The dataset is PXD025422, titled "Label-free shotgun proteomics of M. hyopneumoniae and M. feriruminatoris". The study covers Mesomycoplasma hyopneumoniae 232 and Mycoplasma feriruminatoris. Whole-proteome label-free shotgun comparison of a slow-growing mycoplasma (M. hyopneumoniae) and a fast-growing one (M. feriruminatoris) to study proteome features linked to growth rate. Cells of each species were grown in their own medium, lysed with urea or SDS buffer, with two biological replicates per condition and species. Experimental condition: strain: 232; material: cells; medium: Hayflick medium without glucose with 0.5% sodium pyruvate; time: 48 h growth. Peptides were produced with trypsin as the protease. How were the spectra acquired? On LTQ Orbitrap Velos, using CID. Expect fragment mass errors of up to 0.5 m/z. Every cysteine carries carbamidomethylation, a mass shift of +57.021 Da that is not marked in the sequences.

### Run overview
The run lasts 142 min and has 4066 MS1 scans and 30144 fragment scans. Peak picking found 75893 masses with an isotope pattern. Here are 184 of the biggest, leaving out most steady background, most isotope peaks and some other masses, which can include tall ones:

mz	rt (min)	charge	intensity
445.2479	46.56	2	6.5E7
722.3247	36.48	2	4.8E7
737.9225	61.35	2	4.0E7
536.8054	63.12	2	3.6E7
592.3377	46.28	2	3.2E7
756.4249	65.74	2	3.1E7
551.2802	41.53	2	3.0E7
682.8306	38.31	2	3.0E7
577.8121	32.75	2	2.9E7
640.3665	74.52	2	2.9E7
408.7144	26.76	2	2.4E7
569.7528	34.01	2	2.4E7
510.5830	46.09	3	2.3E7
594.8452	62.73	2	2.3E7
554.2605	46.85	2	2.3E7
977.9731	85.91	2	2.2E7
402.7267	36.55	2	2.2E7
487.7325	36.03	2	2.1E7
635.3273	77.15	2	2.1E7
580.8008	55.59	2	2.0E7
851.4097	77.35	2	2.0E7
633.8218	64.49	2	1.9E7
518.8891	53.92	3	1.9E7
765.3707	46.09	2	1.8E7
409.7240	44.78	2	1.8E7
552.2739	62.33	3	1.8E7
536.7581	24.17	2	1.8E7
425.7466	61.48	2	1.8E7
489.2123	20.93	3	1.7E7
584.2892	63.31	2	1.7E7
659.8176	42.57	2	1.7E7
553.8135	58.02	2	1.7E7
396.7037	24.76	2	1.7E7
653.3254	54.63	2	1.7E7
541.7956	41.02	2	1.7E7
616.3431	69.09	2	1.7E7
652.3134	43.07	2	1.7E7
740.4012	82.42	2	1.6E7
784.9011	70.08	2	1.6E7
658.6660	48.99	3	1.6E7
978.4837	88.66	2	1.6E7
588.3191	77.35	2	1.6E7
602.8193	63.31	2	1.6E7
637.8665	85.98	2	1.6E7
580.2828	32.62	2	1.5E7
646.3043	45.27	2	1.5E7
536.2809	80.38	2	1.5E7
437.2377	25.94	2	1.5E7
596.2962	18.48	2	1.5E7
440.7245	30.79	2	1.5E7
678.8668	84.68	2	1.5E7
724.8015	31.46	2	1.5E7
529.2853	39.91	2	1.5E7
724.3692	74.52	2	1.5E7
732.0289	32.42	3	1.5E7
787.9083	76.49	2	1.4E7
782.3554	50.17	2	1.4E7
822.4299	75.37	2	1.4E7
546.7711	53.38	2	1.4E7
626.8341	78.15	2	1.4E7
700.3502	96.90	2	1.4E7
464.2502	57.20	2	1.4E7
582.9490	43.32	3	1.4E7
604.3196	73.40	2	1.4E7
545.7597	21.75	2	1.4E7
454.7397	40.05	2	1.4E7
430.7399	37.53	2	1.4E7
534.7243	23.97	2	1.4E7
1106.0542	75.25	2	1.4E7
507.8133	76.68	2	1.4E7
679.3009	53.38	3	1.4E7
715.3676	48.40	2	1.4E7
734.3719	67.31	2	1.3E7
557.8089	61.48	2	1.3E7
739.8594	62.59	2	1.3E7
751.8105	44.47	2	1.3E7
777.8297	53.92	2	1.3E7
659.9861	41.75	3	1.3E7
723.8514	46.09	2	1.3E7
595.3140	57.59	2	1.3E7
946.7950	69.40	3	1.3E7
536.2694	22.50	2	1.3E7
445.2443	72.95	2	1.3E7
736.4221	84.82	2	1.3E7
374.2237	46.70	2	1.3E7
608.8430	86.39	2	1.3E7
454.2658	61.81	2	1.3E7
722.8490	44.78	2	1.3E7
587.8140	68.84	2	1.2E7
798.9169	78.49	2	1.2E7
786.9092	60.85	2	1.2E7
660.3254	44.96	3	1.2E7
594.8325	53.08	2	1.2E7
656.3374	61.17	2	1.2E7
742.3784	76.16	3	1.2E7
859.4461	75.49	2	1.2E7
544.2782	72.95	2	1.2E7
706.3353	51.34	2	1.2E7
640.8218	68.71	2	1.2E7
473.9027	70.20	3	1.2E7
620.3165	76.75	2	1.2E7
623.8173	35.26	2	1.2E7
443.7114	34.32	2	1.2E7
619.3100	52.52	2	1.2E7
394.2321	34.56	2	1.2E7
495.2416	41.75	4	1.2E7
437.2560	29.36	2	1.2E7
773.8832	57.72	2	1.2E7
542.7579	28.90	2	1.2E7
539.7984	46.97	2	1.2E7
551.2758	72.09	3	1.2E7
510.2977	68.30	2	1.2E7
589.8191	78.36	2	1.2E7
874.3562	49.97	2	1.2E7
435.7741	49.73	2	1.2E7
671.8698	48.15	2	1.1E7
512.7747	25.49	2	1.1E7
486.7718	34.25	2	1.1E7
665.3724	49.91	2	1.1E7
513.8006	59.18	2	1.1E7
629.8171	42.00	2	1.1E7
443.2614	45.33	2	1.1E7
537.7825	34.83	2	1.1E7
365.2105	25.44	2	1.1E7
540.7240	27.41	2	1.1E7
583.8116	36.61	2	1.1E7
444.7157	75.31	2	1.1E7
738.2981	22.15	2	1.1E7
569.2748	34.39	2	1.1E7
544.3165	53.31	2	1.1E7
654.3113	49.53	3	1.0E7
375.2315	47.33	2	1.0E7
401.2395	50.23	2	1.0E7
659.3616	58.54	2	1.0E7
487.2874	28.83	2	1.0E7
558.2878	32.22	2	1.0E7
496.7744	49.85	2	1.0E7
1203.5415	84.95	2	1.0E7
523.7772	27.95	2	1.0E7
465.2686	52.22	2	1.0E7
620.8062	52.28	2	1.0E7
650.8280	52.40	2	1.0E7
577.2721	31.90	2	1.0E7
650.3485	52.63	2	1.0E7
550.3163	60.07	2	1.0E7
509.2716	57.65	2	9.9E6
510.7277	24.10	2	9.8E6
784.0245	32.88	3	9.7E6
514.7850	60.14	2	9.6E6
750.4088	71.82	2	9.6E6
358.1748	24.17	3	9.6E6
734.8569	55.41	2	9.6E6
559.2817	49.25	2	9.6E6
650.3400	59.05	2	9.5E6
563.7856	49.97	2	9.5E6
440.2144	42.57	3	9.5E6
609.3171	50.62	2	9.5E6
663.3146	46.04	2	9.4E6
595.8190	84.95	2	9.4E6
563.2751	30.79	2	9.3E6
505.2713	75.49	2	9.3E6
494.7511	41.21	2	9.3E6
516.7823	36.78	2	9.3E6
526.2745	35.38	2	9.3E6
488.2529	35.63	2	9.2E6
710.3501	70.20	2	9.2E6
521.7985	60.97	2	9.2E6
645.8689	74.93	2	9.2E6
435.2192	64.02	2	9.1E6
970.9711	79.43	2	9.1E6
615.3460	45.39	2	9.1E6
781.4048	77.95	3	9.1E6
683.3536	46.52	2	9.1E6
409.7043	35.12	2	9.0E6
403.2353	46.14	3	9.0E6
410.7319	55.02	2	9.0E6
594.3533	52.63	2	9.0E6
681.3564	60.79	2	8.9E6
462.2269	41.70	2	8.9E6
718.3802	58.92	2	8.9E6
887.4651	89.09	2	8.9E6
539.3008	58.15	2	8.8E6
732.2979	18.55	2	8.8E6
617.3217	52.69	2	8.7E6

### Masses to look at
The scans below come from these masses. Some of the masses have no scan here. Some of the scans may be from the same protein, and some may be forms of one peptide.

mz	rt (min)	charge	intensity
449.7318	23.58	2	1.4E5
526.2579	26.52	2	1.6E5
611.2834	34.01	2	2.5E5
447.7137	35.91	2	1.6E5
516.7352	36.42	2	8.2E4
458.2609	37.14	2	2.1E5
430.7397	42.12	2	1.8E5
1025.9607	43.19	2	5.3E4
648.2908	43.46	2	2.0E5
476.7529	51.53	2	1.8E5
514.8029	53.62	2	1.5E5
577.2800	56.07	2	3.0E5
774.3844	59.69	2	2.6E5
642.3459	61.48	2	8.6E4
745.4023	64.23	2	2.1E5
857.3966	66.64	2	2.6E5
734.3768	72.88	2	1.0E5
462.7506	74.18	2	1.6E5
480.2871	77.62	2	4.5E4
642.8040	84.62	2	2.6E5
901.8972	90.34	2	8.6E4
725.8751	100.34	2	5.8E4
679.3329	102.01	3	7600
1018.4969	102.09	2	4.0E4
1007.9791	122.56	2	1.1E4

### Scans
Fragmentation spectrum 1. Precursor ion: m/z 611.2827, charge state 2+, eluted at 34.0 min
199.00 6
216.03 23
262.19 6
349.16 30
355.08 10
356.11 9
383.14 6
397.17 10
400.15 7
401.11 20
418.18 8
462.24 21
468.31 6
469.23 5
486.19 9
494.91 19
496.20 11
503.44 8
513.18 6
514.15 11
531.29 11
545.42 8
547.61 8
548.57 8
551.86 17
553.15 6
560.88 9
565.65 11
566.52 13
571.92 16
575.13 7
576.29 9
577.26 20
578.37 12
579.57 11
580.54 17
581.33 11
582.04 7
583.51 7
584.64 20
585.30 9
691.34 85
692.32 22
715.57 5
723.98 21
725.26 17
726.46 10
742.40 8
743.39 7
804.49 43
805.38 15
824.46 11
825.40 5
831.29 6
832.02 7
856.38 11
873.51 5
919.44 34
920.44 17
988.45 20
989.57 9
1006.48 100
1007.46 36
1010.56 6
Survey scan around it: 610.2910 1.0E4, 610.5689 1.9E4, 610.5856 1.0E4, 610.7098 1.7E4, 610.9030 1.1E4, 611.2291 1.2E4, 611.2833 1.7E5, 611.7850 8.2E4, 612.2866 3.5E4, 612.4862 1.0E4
Sequences that fit:
#1 TNSDINDISDK 99%
Explained peaks: 199.00 b2-17, 216.03 b2, 262.19 y2, 349.16 y3, 400.15 b4-18, 401.11 b4-17, 418.18 b4, 462.24 y4, 513.18 b5-18, 514.15 b5-17, 531.29 b5, 560.88 y10^2, 577.26 y5, 691.34 y6, 692.32 y6 iso1, 742.40 b7-18, 804.49 y7, 805.38 y7 iso1, 856.38 b8-17, 873.51 b8, 919.44 y8, 920.44 y8 iso1, 988.45 y9-18, 989.57 y9-18 iso1, 1006.48 y9, 1007.46 y9 iso1

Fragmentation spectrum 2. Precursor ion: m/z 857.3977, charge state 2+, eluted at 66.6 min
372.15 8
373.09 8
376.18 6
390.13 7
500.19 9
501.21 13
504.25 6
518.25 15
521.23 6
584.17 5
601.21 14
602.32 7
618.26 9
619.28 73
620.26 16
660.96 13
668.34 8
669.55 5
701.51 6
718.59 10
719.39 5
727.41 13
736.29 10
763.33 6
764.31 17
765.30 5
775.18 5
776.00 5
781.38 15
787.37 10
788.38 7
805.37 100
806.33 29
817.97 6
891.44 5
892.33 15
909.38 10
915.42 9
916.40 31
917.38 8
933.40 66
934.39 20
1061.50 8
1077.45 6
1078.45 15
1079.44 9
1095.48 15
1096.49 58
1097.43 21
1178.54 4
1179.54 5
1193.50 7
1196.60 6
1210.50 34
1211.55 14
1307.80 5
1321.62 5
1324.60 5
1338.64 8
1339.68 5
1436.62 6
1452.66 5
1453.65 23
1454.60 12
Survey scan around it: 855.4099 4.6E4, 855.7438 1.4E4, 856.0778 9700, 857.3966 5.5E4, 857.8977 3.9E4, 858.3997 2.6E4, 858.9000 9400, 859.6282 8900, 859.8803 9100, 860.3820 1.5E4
Sequences that fit:
#1 FLDQNYQWTQQDK 99%
Explained peaks: 372.15 y3-18, 373.09 y3-17, 376.18 b3, 390.13 y3, 500.19 y4-18, 501.21 y4-17, 504.25 b4, 518.25 y4, 601.21 b5-17, 618.26 b5, 619.28 y5, 620.26 y5 iso1, 660.96 y10-18^2, 727.41 y11^2, 763.33 b6-18, 764.31 b6-17, 765.30 b6-17 iso1, 781.38 b6, 787.37 y6-18, 805.37 y6, 806.33 y6 iso1, 891.44 b7-18, 892.33 b7-17, 909.38 b7, 915.42 y7-18, 916.40 y7-17, 917.38 y7-17 iso1, 933.40 y7, 934.39 y7 iso1, 1077.45 b8-18, 1078.45 b8-17 or y8-18, 1095.48 b8, 1096.49 y8, 1097.43 y8 iso1, 1178.54 b9-18, 1179.54 b9-17, 1193.50 y9-17, 1196.60 b9, 1210.50 y9, 1211.55 y9 iso1, 1321.62 y10-17, 1324.60 b10, 1338.64 y10, 1339.68 y10 iso1, 1436.62 y11-17, 1452.66 b11, 1453.65 y11, 1454.60 y11 iso1

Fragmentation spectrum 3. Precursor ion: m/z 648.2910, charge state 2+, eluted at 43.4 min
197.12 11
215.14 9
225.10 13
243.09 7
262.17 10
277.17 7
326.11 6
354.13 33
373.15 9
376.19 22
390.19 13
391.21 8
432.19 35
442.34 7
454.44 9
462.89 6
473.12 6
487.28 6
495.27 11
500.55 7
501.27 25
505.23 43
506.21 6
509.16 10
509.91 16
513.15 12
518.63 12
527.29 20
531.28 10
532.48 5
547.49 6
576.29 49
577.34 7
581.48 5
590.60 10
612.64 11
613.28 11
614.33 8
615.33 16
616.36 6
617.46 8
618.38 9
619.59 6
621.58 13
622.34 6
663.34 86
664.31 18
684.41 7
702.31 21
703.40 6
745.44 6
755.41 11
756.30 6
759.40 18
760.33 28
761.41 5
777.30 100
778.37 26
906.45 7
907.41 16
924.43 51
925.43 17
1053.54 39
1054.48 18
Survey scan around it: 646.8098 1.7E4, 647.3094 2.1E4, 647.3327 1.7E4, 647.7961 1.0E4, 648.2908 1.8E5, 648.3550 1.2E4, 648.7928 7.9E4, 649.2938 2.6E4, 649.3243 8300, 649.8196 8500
Sequences that fit:
#1 EIEFNSAENDK 99%
Explained peaks: 215.14 a2, 225.10 b2-18, 243.09 b2, 262.17 y2, 354.13 b3-18, 376.19 y3, 462.89 y8^2, 487.28 y4-18, 501.27 b4-18, 505.23 y4, 506.21 y4 iso1, 527.29 y9^2, 576.29 y5, 577.34 y5 iso1, 615.33 b5-18, 663.34 y6, 664.31 y6 iso1, 702.31 b6-18, 760.33 y7-17, 761.41 y7-17 iso1, 777.30 y7, 778.37 y7 iso1, 906.45 y8-18, 907.41 y8-17, 924.43 y8, 925.43 y8 iso1, 1053.54 y9, 1054.48 y9 iso1

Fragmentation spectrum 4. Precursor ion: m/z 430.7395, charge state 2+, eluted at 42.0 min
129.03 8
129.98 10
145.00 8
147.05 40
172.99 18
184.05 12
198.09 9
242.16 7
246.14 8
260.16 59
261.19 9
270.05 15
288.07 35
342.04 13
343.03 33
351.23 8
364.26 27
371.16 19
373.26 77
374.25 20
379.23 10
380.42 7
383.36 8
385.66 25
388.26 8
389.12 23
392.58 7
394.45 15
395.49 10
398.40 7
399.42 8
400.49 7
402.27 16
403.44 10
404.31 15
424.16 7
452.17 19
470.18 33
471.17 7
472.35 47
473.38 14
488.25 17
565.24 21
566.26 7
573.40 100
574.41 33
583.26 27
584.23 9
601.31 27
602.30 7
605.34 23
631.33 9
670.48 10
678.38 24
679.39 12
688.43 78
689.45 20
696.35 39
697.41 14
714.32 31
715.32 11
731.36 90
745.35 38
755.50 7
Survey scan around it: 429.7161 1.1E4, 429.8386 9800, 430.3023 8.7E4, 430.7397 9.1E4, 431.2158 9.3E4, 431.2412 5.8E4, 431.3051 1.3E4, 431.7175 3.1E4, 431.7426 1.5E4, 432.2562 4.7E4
Sequences that fit:
#1 DGDTVILK 99%
Explained peaks: 129.03 y1-18, 145.00 a2, 147.05 y1, 172.99 b2, 242.16 y2-18, 260.16 y2, 270.05 b3-18, 288.07 b3, 371.16 b4-18, 373.26 y3, 374.25 y3 iso1, 389.12 b4, 470.18 b5-18, 472.35 y4, 473.38 y4 iso1, 488.25 b5, 573.40 y5, 574.41 y5 iso1, 583.26 b6-18, 584.23 b6-18 iso1, 601.31 b6, 602.30 b6 iso1, 688.43 y6, 689.45 y6 iso1, 696.35 b7-18, 697.41 b7-18 iso1, 714.32 b7, 715.32 b7 iso1, 745.35 y7

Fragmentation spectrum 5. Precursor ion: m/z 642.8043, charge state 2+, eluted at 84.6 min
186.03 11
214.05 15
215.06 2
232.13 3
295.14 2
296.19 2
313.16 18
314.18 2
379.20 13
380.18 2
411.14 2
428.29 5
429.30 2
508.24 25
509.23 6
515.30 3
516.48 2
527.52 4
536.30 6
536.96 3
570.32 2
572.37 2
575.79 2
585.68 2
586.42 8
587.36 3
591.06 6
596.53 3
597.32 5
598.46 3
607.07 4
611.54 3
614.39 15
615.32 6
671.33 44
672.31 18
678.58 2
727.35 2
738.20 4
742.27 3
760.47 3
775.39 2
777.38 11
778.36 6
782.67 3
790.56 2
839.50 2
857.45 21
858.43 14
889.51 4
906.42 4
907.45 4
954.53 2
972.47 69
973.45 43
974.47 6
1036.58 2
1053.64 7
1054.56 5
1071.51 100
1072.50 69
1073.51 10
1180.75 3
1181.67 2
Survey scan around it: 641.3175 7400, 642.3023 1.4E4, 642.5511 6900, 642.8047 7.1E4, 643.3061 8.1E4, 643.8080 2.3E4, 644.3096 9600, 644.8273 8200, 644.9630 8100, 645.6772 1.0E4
Sequences that fit:
#1 NVVDWYEFGR 99%
Explained peaks: 186.03 a2, 214.05 b2, 232.13 y2, 295.14 b3-18, 296.19 b3-17, 313.16 b3, 379.20 y3, 380.18 y3 iso1, 411.14 b4-17, 428.29 b4, 508.24 y4, 509.23 y4 iso1, 536.30 y8^2, 597.32 b5-17, 614.39 b5, 615.32 b5 iso1, 671.33 y5, 672.31 y5 iso1, 777.38 b6, 778.36 b6 iso1, 839.50 y6-18, 857.45 y6, 858.43 y6 iso1, 906.42 b7, 954.53 y7-18, 972.47 y7, 973.45 y7 iso1, 1071.51 y8, 1072.50 y8 iso1

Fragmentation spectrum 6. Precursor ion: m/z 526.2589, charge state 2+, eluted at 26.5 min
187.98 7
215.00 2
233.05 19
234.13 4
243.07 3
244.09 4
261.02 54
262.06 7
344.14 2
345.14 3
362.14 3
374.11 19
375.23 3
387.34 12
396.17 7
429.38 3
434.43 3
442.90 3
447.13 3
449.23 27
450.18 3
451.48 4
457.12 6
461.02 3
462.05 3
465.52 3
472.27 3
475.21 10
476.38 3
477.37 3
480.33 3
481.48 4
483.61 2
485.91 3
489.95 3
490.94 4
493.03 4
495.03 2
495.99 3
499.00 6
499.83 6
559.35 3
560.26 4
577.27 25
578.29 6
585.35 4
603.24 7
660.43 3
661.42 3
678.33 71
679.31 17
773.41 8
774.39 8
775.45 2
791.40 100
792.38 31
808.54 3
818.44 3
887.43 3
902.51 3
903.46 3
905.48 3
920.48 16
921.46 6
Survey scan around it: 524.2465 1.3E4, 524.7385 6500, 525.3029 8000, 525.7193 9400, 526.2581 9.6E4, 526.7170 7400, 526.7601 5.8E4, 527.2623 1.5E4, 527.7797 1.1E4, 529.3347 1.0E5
Sequences that fit:
#1 MELTQSQSK 99%
Explained peaks: 233.05 a2, 234.13 y2, 243.07 b2-18, 261.02 b2, 344.14 y3-18, 345.14 y3-17, 362.14 y3, 374.11 b3, 375.23 b3 iso1, 387.34 y7-18^2, 449.23 y4, 450.18 y4 iso1, 457.12 b4-18, 475.21 b4, 476.38 b4 iso1, 559.35 y5-18, 560.26 y5-17, 577.27 y5, 578.29 y5 iso1, 585.35 b5-18, 603.24 b5, 678.33 y6, 679.31 y6 iso1, 773.41 y7-18, 791.40 y7, 792.38 y7 iso1, 818.44 b7, 887.43 b8-18, 902.51 y8-18, 905.48 b8, 920.48 y8, 921.46 y8 iso1

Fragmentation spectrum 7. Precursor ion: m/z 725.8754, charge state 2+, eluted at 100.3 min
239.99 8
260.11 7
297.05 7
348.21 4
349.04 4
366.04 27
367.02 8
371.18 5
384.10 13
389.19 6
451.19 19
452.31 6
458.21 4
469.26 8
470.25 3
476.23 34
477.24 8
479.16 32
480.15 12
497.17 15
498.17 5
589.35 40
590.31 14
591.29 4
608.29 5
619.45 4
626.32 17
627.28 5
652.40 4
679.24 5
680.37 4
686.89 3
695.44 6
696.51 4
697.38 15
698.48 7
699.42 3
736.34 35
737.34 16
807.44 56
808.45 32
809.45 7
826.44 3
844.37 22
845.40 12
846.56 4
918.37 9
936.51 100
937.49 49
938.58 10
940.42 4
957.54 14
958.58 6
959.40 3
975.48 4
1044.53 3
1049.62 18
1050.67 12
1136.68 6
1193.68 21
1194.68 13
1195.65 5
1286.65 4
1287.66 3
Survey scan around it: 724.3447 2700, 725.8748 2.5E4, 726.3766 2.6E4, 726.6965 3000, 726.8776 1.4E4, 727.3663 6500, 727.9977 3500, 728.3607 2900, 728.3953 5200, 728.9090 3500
Sequences that fit:
#1 EQGSIEAFLSEIK 99%
Explained peaks: 239.99 b2-18, 260.11 y2, 297.05 b3-18, 371.18 y3-18, 384.10 b4-18, 389.19 y3, 458.21 y4-18, 476.23 y4, 477.24 y4 iso1, 497.17 b5-18, 589.35 y5, 590.31 y5 iso1, 626.32 b6-18, 697.38 b7-18, 698.48 b7-18 iso1, 736.34 y6, 737.34 y6 iso1, 807.44 y7, 808.45 y7 iso1, 844.37 b8-18, 936.51 y8, 937.49 y8 iso1, 957.54 b9-18, 975.48 b9, 1044.53 b10-18, 1049.62 y9, 1050.67 y9 iso1, 1136.68 y10, 1193.68 y11, 1194.68 y11 iso1, 1286.65 b12-18

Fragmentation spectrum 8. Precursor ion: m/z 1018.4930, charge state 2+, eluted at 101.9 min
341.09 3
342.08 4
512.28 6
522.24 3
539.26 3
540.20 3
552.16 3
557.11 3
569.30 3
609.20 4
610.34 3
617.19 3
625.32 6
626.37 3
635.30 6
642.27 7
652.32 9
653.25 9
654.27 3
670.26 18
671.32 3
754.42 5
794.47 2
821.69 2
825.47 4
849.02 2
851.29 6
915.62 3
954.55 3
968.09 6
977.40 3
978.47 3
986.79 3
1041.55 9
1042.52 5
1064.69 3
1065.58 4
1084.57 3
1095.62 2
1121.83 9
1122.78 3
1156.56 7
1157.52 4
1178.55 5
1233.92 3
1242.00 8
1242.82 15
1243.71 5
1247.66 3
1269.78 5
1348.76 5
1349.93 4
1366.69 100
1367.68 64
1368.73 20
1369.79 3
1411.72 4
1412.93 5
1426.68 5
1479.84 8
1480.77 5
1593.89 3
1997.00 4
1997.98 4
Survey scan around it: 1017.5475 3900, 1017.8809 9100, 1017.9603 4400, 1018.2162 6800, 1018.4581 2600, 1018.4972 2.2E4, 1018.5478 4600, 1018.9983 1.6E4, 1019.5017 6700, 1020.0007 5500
Sequences that fit:
#1 TPEDNLPLDSEAELFFAK 99%
Explained peaks: 512.28 y4, 539.26 b5-18, 540.20 b5-17, 557.11 b5, 625.32 y5, 626.37 y5 iso1, 635.30 y11^2, 642.27 a6, 652.32 b6-18, 670.26 b6, 671.32 b6 iso1, 754.42 y6, 825.47 y7, 954.55 y8, 968.09 y17^2, 977.40 b9-18, 978.47 b9-17, 1041.55 y9, 1042.52 y9 iso1, 1065.58 b10-17, 1156.56 y10, 1157.52 y10 iso1, 1269.78 y11, 1348.76 y12-18, 1349.93 y12-18 iso1, 1366.69 y12, 1367.68 y12 iso1, 1411.72 b13, 1479.84 y13, 1480.77 y13 iso1, 1593.89 y14

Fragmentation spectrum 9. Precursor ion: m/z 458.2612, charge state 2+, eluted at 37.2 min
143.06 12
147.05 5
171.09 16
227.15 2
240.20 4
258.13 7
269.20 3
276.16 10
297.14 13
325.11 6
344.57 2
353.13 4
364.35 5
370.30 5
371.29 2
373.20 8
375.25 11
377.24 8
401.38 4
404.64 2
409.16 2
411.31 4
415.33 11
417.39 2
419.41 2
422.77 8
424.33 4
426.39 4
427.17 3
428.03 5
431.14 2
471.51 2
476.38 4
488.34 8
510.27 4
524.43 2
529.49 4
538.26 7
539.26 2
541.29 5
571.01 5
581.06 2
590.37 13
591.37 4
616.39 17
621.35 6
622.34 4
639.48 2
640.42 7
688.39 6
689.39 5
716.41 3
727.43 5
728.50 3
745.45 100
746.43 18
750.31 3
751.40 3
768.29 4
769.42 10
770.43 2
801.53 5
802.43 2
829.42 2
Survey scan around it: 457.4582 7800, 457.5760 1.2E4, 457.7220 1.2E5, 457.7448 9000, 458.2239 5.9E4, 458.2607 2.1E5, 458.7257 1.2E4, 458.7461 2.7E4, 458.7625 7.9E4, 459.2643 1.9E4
Sequences that fit:
#1 AVEQLVEK 99%
Explained peaks: 143.06 a2, 147.05 y1, 171.09 b2, 258.13 y2-18, 276.16 y2, 375.25 y3, 488.34 y4, 541.29 b5, 616.39 y5, 640.42 b6, 727.43 y6-18, 745.45 y6, 746.43 y6 iso1, 769.42 b7, 770.43 b7 iso1

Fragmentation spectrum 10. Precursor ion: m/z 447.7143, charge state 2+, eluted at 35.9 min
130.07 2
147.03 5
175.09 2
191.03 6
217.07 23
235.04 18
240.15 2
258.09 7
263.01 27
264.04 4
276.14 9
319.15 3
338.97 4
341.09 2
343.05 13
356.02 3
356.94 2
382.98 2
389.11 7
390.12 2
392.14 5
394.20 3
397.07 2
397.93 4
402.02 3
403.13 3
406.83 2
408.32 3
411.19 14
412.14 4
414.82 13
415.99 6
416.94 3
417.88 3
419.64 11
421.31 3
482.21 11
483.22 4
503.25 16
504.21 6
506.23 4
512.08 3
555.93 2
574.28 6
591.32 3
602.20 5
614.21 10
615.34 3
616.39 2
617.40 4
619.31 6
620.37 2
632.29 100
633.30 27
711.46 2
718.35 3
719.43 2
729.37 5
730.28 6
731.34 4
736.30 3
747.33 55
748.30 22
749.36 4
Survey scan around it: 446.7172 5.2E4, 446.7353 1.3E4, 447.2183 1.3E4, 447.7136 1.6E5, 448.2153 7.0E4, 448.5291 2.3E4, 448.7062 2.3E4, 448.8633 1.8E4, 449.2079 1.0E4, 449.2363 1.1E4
Sequences that fit:
#1 FDENIEK 99%
Explained peaks: 130.07 y1-17, 147.03 y1, 235.04 a2, 258.09 y2-18, 263.01 b2, 276.14 y2, 392.14 b3, 503.25 y4, 504.21 y4 iso1, 506.23 b4, 602.20 b5-17, 614.21 y5-18, 619.31 b5, 620.37 b5 iso1, 632.29 y5, 633.30 y5 iso1, 729.37 y6-18, 747.33 y6, 748.30 b6, 749.36 b6 iso1

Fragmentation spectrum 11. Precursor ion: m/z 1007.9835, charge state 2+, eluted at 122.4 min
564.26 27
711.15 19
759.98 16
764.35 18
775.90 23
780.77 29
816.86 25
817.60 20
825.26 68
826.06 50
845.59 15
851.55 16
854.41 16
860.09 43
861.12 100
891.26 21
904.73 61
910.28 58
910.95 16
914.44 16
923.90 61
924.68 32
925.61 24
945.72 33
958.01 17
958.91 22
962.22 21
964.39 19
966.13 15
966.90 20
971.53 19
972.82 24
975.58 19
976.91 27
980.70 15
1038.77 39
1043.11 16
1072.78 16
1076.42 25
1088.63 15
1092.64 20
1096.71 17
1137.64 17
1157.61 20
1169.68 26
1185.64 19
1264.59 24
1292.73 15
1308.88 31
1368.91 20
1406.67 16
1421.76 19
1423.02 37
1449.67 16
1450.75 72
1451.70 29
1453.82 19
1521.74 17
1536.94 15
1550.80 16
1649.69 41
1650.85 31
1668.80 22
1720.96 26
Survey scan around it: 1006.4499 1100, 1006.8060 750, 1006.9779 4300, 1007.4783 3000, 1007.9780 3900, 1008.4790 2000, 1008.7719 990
Sequences that fit: no reliable match

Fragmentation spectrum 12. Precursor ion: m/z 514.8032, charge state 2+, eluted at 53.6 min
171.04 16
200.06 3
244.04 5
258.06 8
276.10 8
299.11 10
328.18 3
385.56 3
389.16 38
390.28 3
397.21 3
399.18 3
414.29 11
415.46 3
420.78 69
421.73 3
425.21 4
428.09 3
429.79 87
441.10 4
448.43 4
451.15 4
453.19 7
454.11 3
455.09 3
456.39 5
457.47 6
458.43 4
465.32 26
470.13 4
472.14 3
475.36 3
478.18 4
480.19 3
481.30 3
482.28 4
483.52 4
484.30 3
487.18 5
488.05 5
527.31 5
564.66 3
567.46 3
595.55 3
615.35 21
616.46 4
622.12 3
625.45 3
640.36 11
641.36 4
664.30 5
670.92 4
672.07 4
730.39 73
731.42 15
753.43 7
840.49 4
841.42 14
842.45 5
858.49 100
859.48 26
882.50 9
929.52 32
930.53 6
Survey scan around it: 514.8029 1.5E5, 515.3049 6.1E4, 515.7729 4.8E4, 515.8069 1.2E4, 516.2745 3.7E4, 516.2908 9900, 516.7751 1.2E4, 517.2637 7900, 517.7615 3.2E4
Sequences that fit:
#1 VAQDLILEK 99%
Explained peaks: 171.04 b2, 276.10 y2, 299.11 b3, 389.16 y3, 390.28 y3 iso1, 397.21 b4-17, 414.29 b4, 415.46 b4 iso1, 420.78 y7-18^2, 429.79 y7^2, 465.32 y8^2, 527.31 b5, 615.35 y5, 616.46 y5 iso1, 640.36 b6, 641.36 b6 iso1, 730.39 y6, 731.42 y6 iso1, 753.43 b7, 840.49 y7-18, 841.42 y7-17, 842.45 y7-17 iso1, 858.49 y7, 859.48 y7 iso1, 882.50 b8, 929.52 y8, 930.53 y8 iso1

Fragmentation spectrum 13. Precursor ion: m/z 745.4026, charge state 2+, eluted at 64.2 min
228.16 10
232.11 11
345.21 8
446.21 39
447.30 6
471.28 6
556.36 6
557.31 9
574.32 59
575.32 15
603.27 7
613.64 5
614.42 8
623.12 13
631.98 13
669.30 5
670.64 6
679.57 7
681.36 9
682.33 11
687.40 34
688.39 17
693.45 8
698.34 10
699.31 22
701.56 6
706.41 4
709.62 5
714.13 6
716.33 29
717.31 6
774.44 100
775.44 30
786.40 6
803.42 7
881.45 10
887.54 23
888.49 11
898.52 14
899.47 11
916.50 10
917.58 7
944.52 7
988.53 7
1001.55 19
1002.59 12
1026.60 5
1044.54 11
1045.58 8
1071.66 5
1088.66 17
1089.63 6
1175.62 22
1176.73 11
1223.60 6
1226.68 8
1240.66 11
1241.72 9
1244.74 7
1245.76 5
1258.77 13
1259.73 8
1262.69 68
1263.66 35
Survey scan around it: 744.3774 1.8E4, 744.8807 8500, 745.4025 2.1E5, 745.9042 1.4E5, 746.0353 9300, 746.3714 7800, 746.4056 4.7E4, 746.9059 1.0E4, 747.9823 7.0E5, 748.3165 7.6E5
Sequences that fit:
#1 NISSSNLSIQTIGR 99%
Explained peaks: 228.16 b2, 232.11 y2, 345.21 y3, 446.21 y4, 447.30 y4 iso1, 471.28 b5-18, 556.36 y5-18, 557.31 y5-17, 574.32 y5, 603.27 b6, 631.98 y12^2, 669.30 y6-18, 687.40 y6, 688.39 y6 iso1, 698.34 b7-18, 699.31 b7-17, 716.33 b7, 717.31 b7 iso1, 774.44 y7, 775.44 y7 iso1, 786.40 b8-17, 803.42 b8, 887.54 y8, 888.49 y8 iso1, 898.52 b9-18, 916.50 b9, 917.58 b9 iso1, 1001.55 y9, 1002.59 y9 iso1, 1026.60 b10-18, 1044.54 b10, 1045.58 b10 iso1, 1071.66 y10-17, 1088.66 y10, 1089.63 y10 iso1, 1175.62 y11, 1176.73 y11 iso1, 1240.66 b12-18, 1241.72 b12-18 iso1, 1244.74 y12-18, 1245.76 y12-18 iso1, 1258.77 b12, 1259.73 b12 iso1, 1262.69 y12, 1263.66 y12 iso1

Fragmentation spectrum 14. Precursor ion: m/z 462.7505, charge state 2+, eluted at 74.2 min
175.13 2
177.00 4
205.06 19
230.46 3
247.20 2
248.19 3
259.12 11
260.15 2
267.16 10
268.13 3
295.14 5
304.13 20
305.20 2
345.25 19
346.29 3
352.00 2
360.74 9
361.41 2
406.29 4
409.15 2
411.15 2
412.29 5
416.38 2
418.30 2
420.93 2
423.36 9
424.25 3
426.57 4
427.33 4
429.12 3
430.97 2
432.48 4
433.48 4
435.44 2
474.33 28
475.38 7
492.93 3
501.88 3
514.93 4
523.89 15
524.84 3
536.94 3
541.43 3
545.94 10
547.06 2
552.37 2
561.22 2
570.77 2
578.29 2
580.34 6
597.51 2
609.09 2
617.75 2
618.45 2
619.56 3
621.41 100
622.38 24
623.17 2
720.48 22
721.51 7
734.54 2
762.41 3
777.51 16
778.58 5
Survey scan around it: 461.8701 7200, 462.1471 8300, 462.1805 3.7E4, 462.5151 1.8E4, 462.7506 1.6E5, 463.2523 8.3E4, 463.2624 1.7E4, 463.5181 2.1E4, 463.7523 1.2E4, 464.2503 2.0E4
Sequences that fit:
#1 FGVFEGIR 99%
Explained peaks: 175.13 y1, 205.06 b2, 304.13 b3, 345.25 y3, 360.74 y6^2, 474.33 y4, 475.38 y4 iso1, 552.37 a5, 580.34 b5, 621.41 y5, 622.38 y5 iso1, 720.48 y6, 721.51 y6 iso1, 777.51 y7, 778.58 y7 iso1

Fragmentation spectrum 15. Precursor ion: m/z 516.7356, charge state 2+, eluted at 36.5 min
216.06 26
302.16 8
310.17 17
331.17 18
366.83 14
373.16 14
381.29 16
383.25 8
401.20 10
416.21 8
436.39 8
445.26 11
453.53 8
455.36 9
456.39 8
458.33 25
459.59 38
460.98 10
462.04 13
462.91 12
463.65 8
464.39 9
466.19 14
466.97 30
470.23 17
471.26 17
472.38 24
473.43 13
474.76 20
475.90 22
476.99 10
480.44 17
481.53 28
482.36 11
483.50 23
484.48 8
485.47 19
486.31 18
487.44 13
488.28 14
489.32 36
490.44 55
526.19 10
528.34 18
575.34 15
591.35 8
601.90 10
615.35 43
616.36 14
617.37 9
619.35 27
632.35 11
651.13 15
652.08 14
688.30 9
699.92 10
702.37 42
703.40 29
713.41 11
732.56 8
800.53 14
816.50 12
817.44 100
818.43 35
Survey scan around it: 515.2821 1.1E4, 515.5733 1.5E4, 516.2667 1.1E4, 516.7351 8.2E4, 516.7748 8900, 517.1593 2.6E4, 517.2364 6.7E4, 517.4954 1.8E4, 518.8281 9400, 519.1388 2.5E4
Sequences that fit:
#1 TNDSSFAYK 99%
Explained peaks: 216.06 b2, 310.17 y2, 331.17 b3, 381.29 y3, 401.20 b4-17, 466.19 y8^2, 528.34 y4, 615.35 y5, 616.36 y5 iso1, 702.37 y6, 817.44 y7, 818.43 y7 iso1

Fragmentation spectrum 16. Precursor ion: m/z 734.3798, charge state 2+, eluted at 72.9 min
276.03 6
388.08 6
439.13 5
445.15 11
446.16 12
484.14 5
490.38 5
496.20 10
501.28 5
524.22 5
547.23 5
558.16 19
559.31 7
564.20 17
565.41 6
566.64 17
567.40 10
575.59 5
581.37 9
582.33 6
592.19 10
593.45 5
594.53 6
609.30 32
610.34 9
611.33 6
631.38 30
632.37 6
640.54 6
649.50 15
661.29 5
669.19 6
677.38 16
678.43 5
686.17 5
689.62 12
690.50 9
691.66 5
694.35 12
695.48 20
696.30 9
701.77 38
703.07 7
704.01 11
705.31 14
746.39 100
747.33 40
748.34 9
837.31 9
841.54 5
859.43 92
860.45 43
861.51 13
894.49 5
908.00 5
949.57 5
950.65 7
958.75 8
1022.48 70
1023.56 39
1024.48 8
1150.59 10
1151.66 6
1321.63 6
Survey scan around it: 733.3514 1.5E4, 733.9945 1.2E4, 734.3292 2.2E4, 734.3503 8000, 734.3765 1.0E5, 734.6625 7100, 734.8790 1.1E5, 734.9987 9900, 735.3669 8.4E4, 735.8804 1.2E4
Sequences that fit:
#1 LGFQYIN(deam)GNEIAK 98%
Explained peaks: 446.16 b4, 581.37 a5, 592.19 b5-17, 609.30 b5, 610.34 b5 iso1, 631.38 y6, 632.37 y6 iso1, 649.50 y11^2, 694.35 a6, 705.31 b6-17, 746.39 y7, 747.33 y7 iso1, 837.31 b7, 841.54 y8-18, 859.43 y8, 860.45 y8 iso1, 894.49 b8, 1022.48 y9, 1023.56 y9 iso1, 1150.59 y10, 1151.66 y10 iso1, 1321.63 b12

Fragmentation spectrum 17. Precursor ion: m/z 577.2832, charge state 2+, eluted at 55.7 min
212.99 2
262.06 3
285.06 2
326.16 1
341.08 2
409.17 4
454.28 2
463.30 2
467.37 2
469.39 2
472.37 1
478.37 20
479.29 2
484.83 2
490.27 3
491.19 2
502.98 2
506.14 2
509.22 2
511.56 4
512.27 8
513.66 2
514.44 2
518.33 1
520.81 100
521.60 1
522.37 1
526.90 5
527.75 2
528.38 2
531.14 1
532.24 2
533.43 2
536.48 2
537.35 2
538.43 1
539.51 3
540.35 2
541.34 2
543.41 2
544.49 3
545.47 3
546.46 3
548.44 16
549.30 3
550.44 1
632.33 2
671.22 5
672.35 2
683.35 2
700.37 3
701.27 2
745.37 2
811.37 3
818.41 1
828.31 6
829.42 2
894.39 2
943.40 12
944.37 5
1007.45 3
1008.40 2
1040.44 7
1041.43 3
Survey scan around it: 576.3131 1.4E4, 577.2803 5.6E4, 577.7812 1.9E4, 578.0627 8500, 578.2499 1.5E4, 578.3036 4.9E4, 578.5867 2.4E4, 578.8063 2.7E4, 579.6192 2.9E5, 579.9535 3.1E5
Sequences that fit:
#1 LPDQQYFDK 90%
Explained peaks: 262.06 y2, 409.17 y3, 520.81 y8^2, 700.37 y5, 701.27 y5 iso1, 811.37 y6-17, 828.31 y6, 829.42 y6 iso1, 943.40 y7, 944.37 y7 iso1, 1007.45 b8, 1008.40 b8 iso1, 1040.44 y8, 1041.43 y8 iso1

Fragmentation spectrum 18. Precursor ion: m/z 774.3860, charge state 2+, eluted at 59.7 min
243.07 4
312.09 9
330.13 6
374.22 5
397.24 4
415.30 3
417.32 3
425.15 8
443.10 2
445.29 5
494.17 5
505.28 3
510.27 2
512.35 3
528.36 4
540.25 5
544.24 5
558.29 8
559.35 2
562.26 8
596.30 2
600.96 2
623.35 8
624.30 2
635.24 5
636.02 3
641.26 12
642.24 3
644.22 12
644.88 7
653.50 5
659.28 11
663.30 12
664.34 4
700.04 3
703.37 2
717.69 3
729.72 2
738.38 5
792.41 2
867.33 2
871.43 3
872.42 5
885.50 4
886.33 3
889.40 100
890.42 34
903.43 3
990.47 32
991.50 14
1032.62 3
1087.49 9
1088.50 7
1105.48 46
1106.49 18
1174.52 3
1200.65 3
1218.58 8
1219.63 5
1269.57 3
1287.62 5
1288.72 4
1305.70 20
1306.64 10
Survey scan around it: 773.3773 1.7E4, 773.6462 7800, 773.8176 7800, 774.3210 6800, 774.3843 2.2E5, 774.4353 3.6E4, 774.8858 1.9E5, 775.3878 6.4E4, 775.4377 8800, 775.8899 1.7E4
Sequences that fit:
#1 LESIDTPETGMINK 99%
Explained peaks: 312.09 b3-18, 330.13 b3, 374.22 y3, 415.30 a4, 425.15 b4-18, 445.29 y8^2, 505.28 y4, 540.25 b5-18, 558.29 b5, 559.35 b5 iso1, 562.26 y5, 641.26 b6-18, 644.22 y12-18^2, 659.28 b6, 663.30 y6, 664.34 y6 iso1, 738.38 b7-18, 792.41 y7, 867.33 b8-18, 871.43 y8-18, 872.42 y8-17, 885.50 b8, 889.40 y8, 890.42 y8 iso1, 990.47 y9, 991.50 y9 iso1, 1087.49 y10-18, 1105.48 y10, 1106.49 y10 iso1, 1174.52 b11, 1200.65 y11-18, 1218.58 y11, 1219.63 y11 iso1, 1269.57 b12-18, 1305.70 y12, 1306.64 y12 iso1

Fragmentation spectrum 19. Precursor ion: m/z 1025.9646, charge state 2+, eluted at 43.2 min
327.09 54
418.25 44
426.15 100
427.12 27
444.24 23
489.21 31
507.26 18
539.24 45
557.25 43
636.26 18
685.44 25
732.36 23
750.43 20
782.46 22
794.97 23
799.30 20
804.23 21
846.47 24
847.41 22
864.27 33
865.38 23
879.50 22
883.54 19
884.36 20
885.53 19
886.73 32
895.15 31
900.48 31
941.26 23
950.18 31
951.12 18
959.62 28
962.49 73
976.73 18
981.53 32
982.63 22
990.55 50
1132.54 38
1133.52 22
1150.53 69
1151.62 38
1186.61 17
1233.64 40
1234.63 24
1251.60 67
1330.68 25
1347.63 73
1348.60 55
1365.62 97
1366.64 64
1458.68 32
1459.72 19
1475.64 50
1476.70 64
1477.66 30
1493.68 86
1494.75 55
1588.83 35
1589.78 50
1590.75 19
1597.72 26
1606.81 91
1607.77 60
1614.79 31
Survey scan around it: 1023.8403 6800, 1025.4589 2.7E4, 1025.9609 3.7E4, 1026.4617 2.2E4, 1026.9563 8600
Sequences that fit: unidentified

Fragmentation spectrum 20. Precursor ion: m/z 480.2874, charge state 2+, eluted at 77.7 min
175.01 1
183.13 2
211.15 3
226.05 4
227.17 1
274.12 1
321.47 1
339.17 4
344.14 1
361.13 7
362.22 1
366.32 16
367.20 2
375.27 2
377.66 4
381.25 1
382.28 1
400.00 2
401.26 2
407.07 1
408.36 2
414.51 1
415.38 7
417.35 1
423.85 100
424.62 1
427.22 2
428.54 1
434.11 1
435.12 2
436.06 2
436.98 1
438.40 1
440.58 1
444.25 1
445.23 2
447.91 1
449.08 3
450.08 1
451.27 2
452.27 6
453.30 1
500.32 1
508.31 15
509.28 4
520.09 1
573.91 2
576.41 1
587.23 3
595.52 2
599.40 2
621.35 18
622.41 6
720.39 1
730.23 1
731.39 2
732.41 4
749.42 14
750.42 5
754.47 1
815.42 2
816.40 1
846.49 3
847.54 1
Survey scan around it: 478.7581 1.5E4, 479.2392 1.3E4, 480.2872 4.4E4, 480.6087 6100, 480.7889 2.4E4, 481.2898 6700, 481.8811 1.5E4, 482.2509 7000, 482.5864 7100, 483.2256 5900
Sequences that fit:
#1 LPQLFSVR 70%
#2 IPQLFSVR 30%
These differ only by I and L, which have the same mass.
Explained peaks (top candidate): 211.15 b2, 339.17 b3, 361.13 y3, 362.22 y3 iso1, 366.32 y6-18^2, 375.27 y6^2, 423.85 y7^2, 452.27 b4, 453.30 b4 iso1, 508.31 y4, 509.28 y4 iso1, 621.35 y5, 622.41 y5 iso1, 732.41 y6-17, 749.42 y6, 750.42 y6 iso1, 846.49 y7, 847.54 y7 iso1

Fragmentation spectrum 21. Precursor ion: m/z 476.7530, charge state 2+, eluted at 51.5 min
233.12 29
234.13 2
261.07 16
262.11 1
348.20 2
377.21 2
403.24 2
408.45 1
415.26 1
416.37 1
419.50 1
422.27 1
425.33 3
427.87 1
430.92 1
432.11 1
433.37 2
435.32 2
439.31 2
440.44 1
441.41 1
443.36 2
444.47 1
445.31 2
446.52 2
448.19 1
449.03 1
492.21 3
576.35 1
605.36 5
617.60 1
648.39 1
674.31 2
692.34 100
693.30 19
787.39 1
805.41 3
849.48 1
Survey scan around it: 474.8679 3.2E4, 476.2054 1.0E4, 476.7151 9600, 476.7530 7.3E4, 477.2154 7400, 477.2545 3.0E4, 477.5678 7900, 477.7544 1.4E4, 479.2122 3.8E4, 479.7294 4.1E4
Sequences that fit:
#1 FISIDTEK 99%
Explained peaks: 233.12 a2, 261.07 b2, 348.20 b3, 433.37 a4, 492.21 y4, 605.36 y5, 692.34 y6, 693.30 y6 iso1, 805.41 y7

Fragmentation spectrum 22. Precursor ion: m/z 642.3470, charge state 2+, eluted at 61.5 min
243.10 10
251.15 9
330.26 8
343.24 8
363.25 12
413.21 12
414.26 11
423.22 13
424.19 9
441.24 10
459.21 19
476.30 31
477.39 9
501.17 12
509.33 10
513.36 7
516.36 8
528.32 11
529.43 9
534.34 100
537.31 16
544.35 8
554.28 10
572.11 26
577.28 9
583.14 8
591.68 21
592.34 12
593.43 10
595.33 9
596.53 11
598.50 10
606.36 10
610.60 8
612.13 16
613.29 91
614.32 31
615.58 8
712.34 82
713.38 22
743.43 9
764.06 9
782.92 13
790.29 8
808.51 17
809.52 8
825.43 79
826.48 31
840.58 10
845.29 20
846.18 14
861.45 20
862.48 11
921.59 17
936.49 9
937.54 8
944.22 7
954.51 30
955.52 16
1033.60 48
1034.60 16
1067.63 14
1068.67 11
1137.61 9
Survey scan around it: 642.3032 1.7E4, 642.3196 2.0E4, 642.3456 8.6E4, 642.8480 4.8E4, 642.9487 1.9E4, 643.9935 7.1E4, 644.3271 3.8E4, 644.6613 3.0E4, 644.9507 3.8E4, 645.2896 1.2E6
Sequences that fit:
#1 TDLELVHLSEK 99%
Explained peaks: 330.26 b3, 363.25 y3, 413.21 y7^2, 441.24 b4-18, 459.21 b4, 476.30 y4, 477.39 y4 iso1, 534.34 y9^2, 554.28 b5-18, 595.33 y5-18, 613.29 y5, 614.32 y5 iso1, 712.34 y6, 713.38 y6 iso1, 790.29 b7-18, 808.51 b7, 809.52 b7 iso1, 825.43 y7, 826.48 y7 iso1, 921.59 b8, 936.49 y8-18, 954.51 y8, 955.52 y8 iso1, 1067.63 y9, 1068.67 y9 iso1, 1137.61 b10

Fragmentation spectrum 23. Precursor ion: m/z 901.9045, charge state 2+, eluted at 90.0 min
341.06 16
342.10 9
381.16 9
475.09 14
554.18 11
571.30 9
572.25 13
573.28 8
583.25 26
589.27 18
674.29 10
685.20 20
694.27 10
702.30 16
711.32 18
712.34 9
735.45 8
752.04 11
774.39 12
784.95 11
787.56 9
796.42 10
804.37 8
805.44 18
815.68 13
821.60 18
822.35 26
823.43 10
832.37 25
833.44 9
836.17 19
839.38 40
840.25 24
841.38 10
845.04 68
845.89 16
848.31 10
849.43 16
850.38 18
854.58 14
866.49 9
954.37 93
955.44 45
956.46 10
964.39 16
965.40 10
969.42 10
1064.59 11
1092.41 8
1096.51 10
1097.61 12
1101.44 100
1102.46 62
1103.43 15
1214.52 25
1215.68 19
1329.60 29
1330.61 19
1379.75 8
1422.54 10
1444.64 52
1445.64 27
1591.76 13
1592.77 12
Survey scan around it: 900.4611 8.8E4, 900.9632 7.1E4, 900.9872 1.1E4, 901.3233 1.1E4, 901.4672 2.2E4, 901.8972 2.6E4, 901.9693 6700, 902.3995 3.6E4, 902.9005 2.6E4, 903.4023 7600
Sequences that fit:
#1 NPFDDLFDQQSDYAK 90%
Explained peaks: 341.06 b3-18, 381.16 y3, 571.30 b5-18, 572.25 b5-17, 583.25 y5, 589.27 b5, 674.29 a6, 685.20 b6-17, 694.27 y6-17, 702.30 b6, 711.32 y6, 712.34 y6 iso1, 796.42 y13^2, 822.35 y7-17, 823.43 y7-17 iso1, 832.37 b7-17, 833.44 b7-17 iso1, 839.38 y7, 840.25 y7 iso1, 845.04 y14^2, 849.43 b7, 954.37 y8, 955.44 y8 iso1, 964.39 b8, 965.40 b8 iso1, 1092.41 b9, 1101.44 y9, 1102.46 y9 iso1, 1214.52 y10, 1215.68 y10 iso1, 1329.60 y11, 1330.61 y11 iso1, 1422.54 b12, 1444.64 y12, 1445.64 y12 iso1, 1591.76 y13, 1592.77 y13 iso1

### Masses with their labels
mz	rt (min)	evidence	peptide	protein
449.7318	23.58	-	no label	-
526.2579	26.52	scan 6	MELTQSQSK	mhp331
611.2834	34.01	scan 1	TNSDINDISDK	mhp331
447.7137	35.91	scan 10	FDENIEK	mhp331
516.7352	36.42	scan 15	TNDSSFAYK	mhp331
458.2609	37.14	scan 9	AVEQLVEK	mhp331
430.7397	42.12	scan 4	DGDTVILK	mhp379
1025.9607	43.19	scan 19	no label	-
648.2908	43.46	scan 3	EIEFNSAENDK	mhp331
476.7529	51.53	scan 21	FISIDTEK	mhp331
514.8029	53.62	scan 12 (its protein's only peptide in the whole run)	VAQDLILEK	rluD (rests on one peptide)
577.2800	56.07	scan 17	LPDQQYFDK	mhp379
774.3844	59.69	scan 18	LESIDTPETGMINK	mhp379
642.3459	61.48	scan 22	TDLELVHLSEK	mhp331
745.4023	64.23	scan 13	NISSSNLSIQTIGR	mhp331
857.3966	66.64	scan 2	FLDQNYQWTQQDK	mhp379
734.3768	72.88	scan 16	LGFQYIN(deam)GNEIAK	mhp331
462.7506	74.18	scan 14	FGVFEGIR	mhp379
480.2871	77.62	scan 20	LPQLFSVR (I or L uncertain)	mhp379
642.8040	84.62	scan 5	NVVDWYEFGR	mhp379
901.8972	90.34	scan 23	NPFDDLFDQQSDYAK	mhp379
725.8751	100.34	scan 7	EQGSIEAFLSEIK	mhp331
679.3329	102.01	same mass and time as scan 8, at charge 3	TPEDNLPLDSEAELFFAK	mhp331
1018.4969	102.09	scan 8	TPEDNLPLDSEAELFFAK	mhp331
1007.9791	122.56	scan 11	no label	-

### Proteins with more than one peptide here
- Scans 1, 3, 6, 7, 8, 9, 10, 13, 15, 16, 21 and 22: 12 peptides of Helicase/UvrB N-terminal domain-containing protein (mhp331, Q600X2, Mesomycoplasma hyopneumoniae). These scans cover residues 1-17, 159-171, 219-229, 309-315, 384-397, 504-511, 608-618, 622-630, 636-653, 677-689 and 774-784 of its 803 residues.
- Scans 2, 4, 5, 14, 17, 18, 20 and 23: 8 peptides of Lipoprotein (mhp379, Q600S5, Mesomycoplasma hyopneumoniae). These scans cover residues 49-63, 68-80, 88-96, 106-113, 120-141, 251-258 and 295-304 of its 310 residues.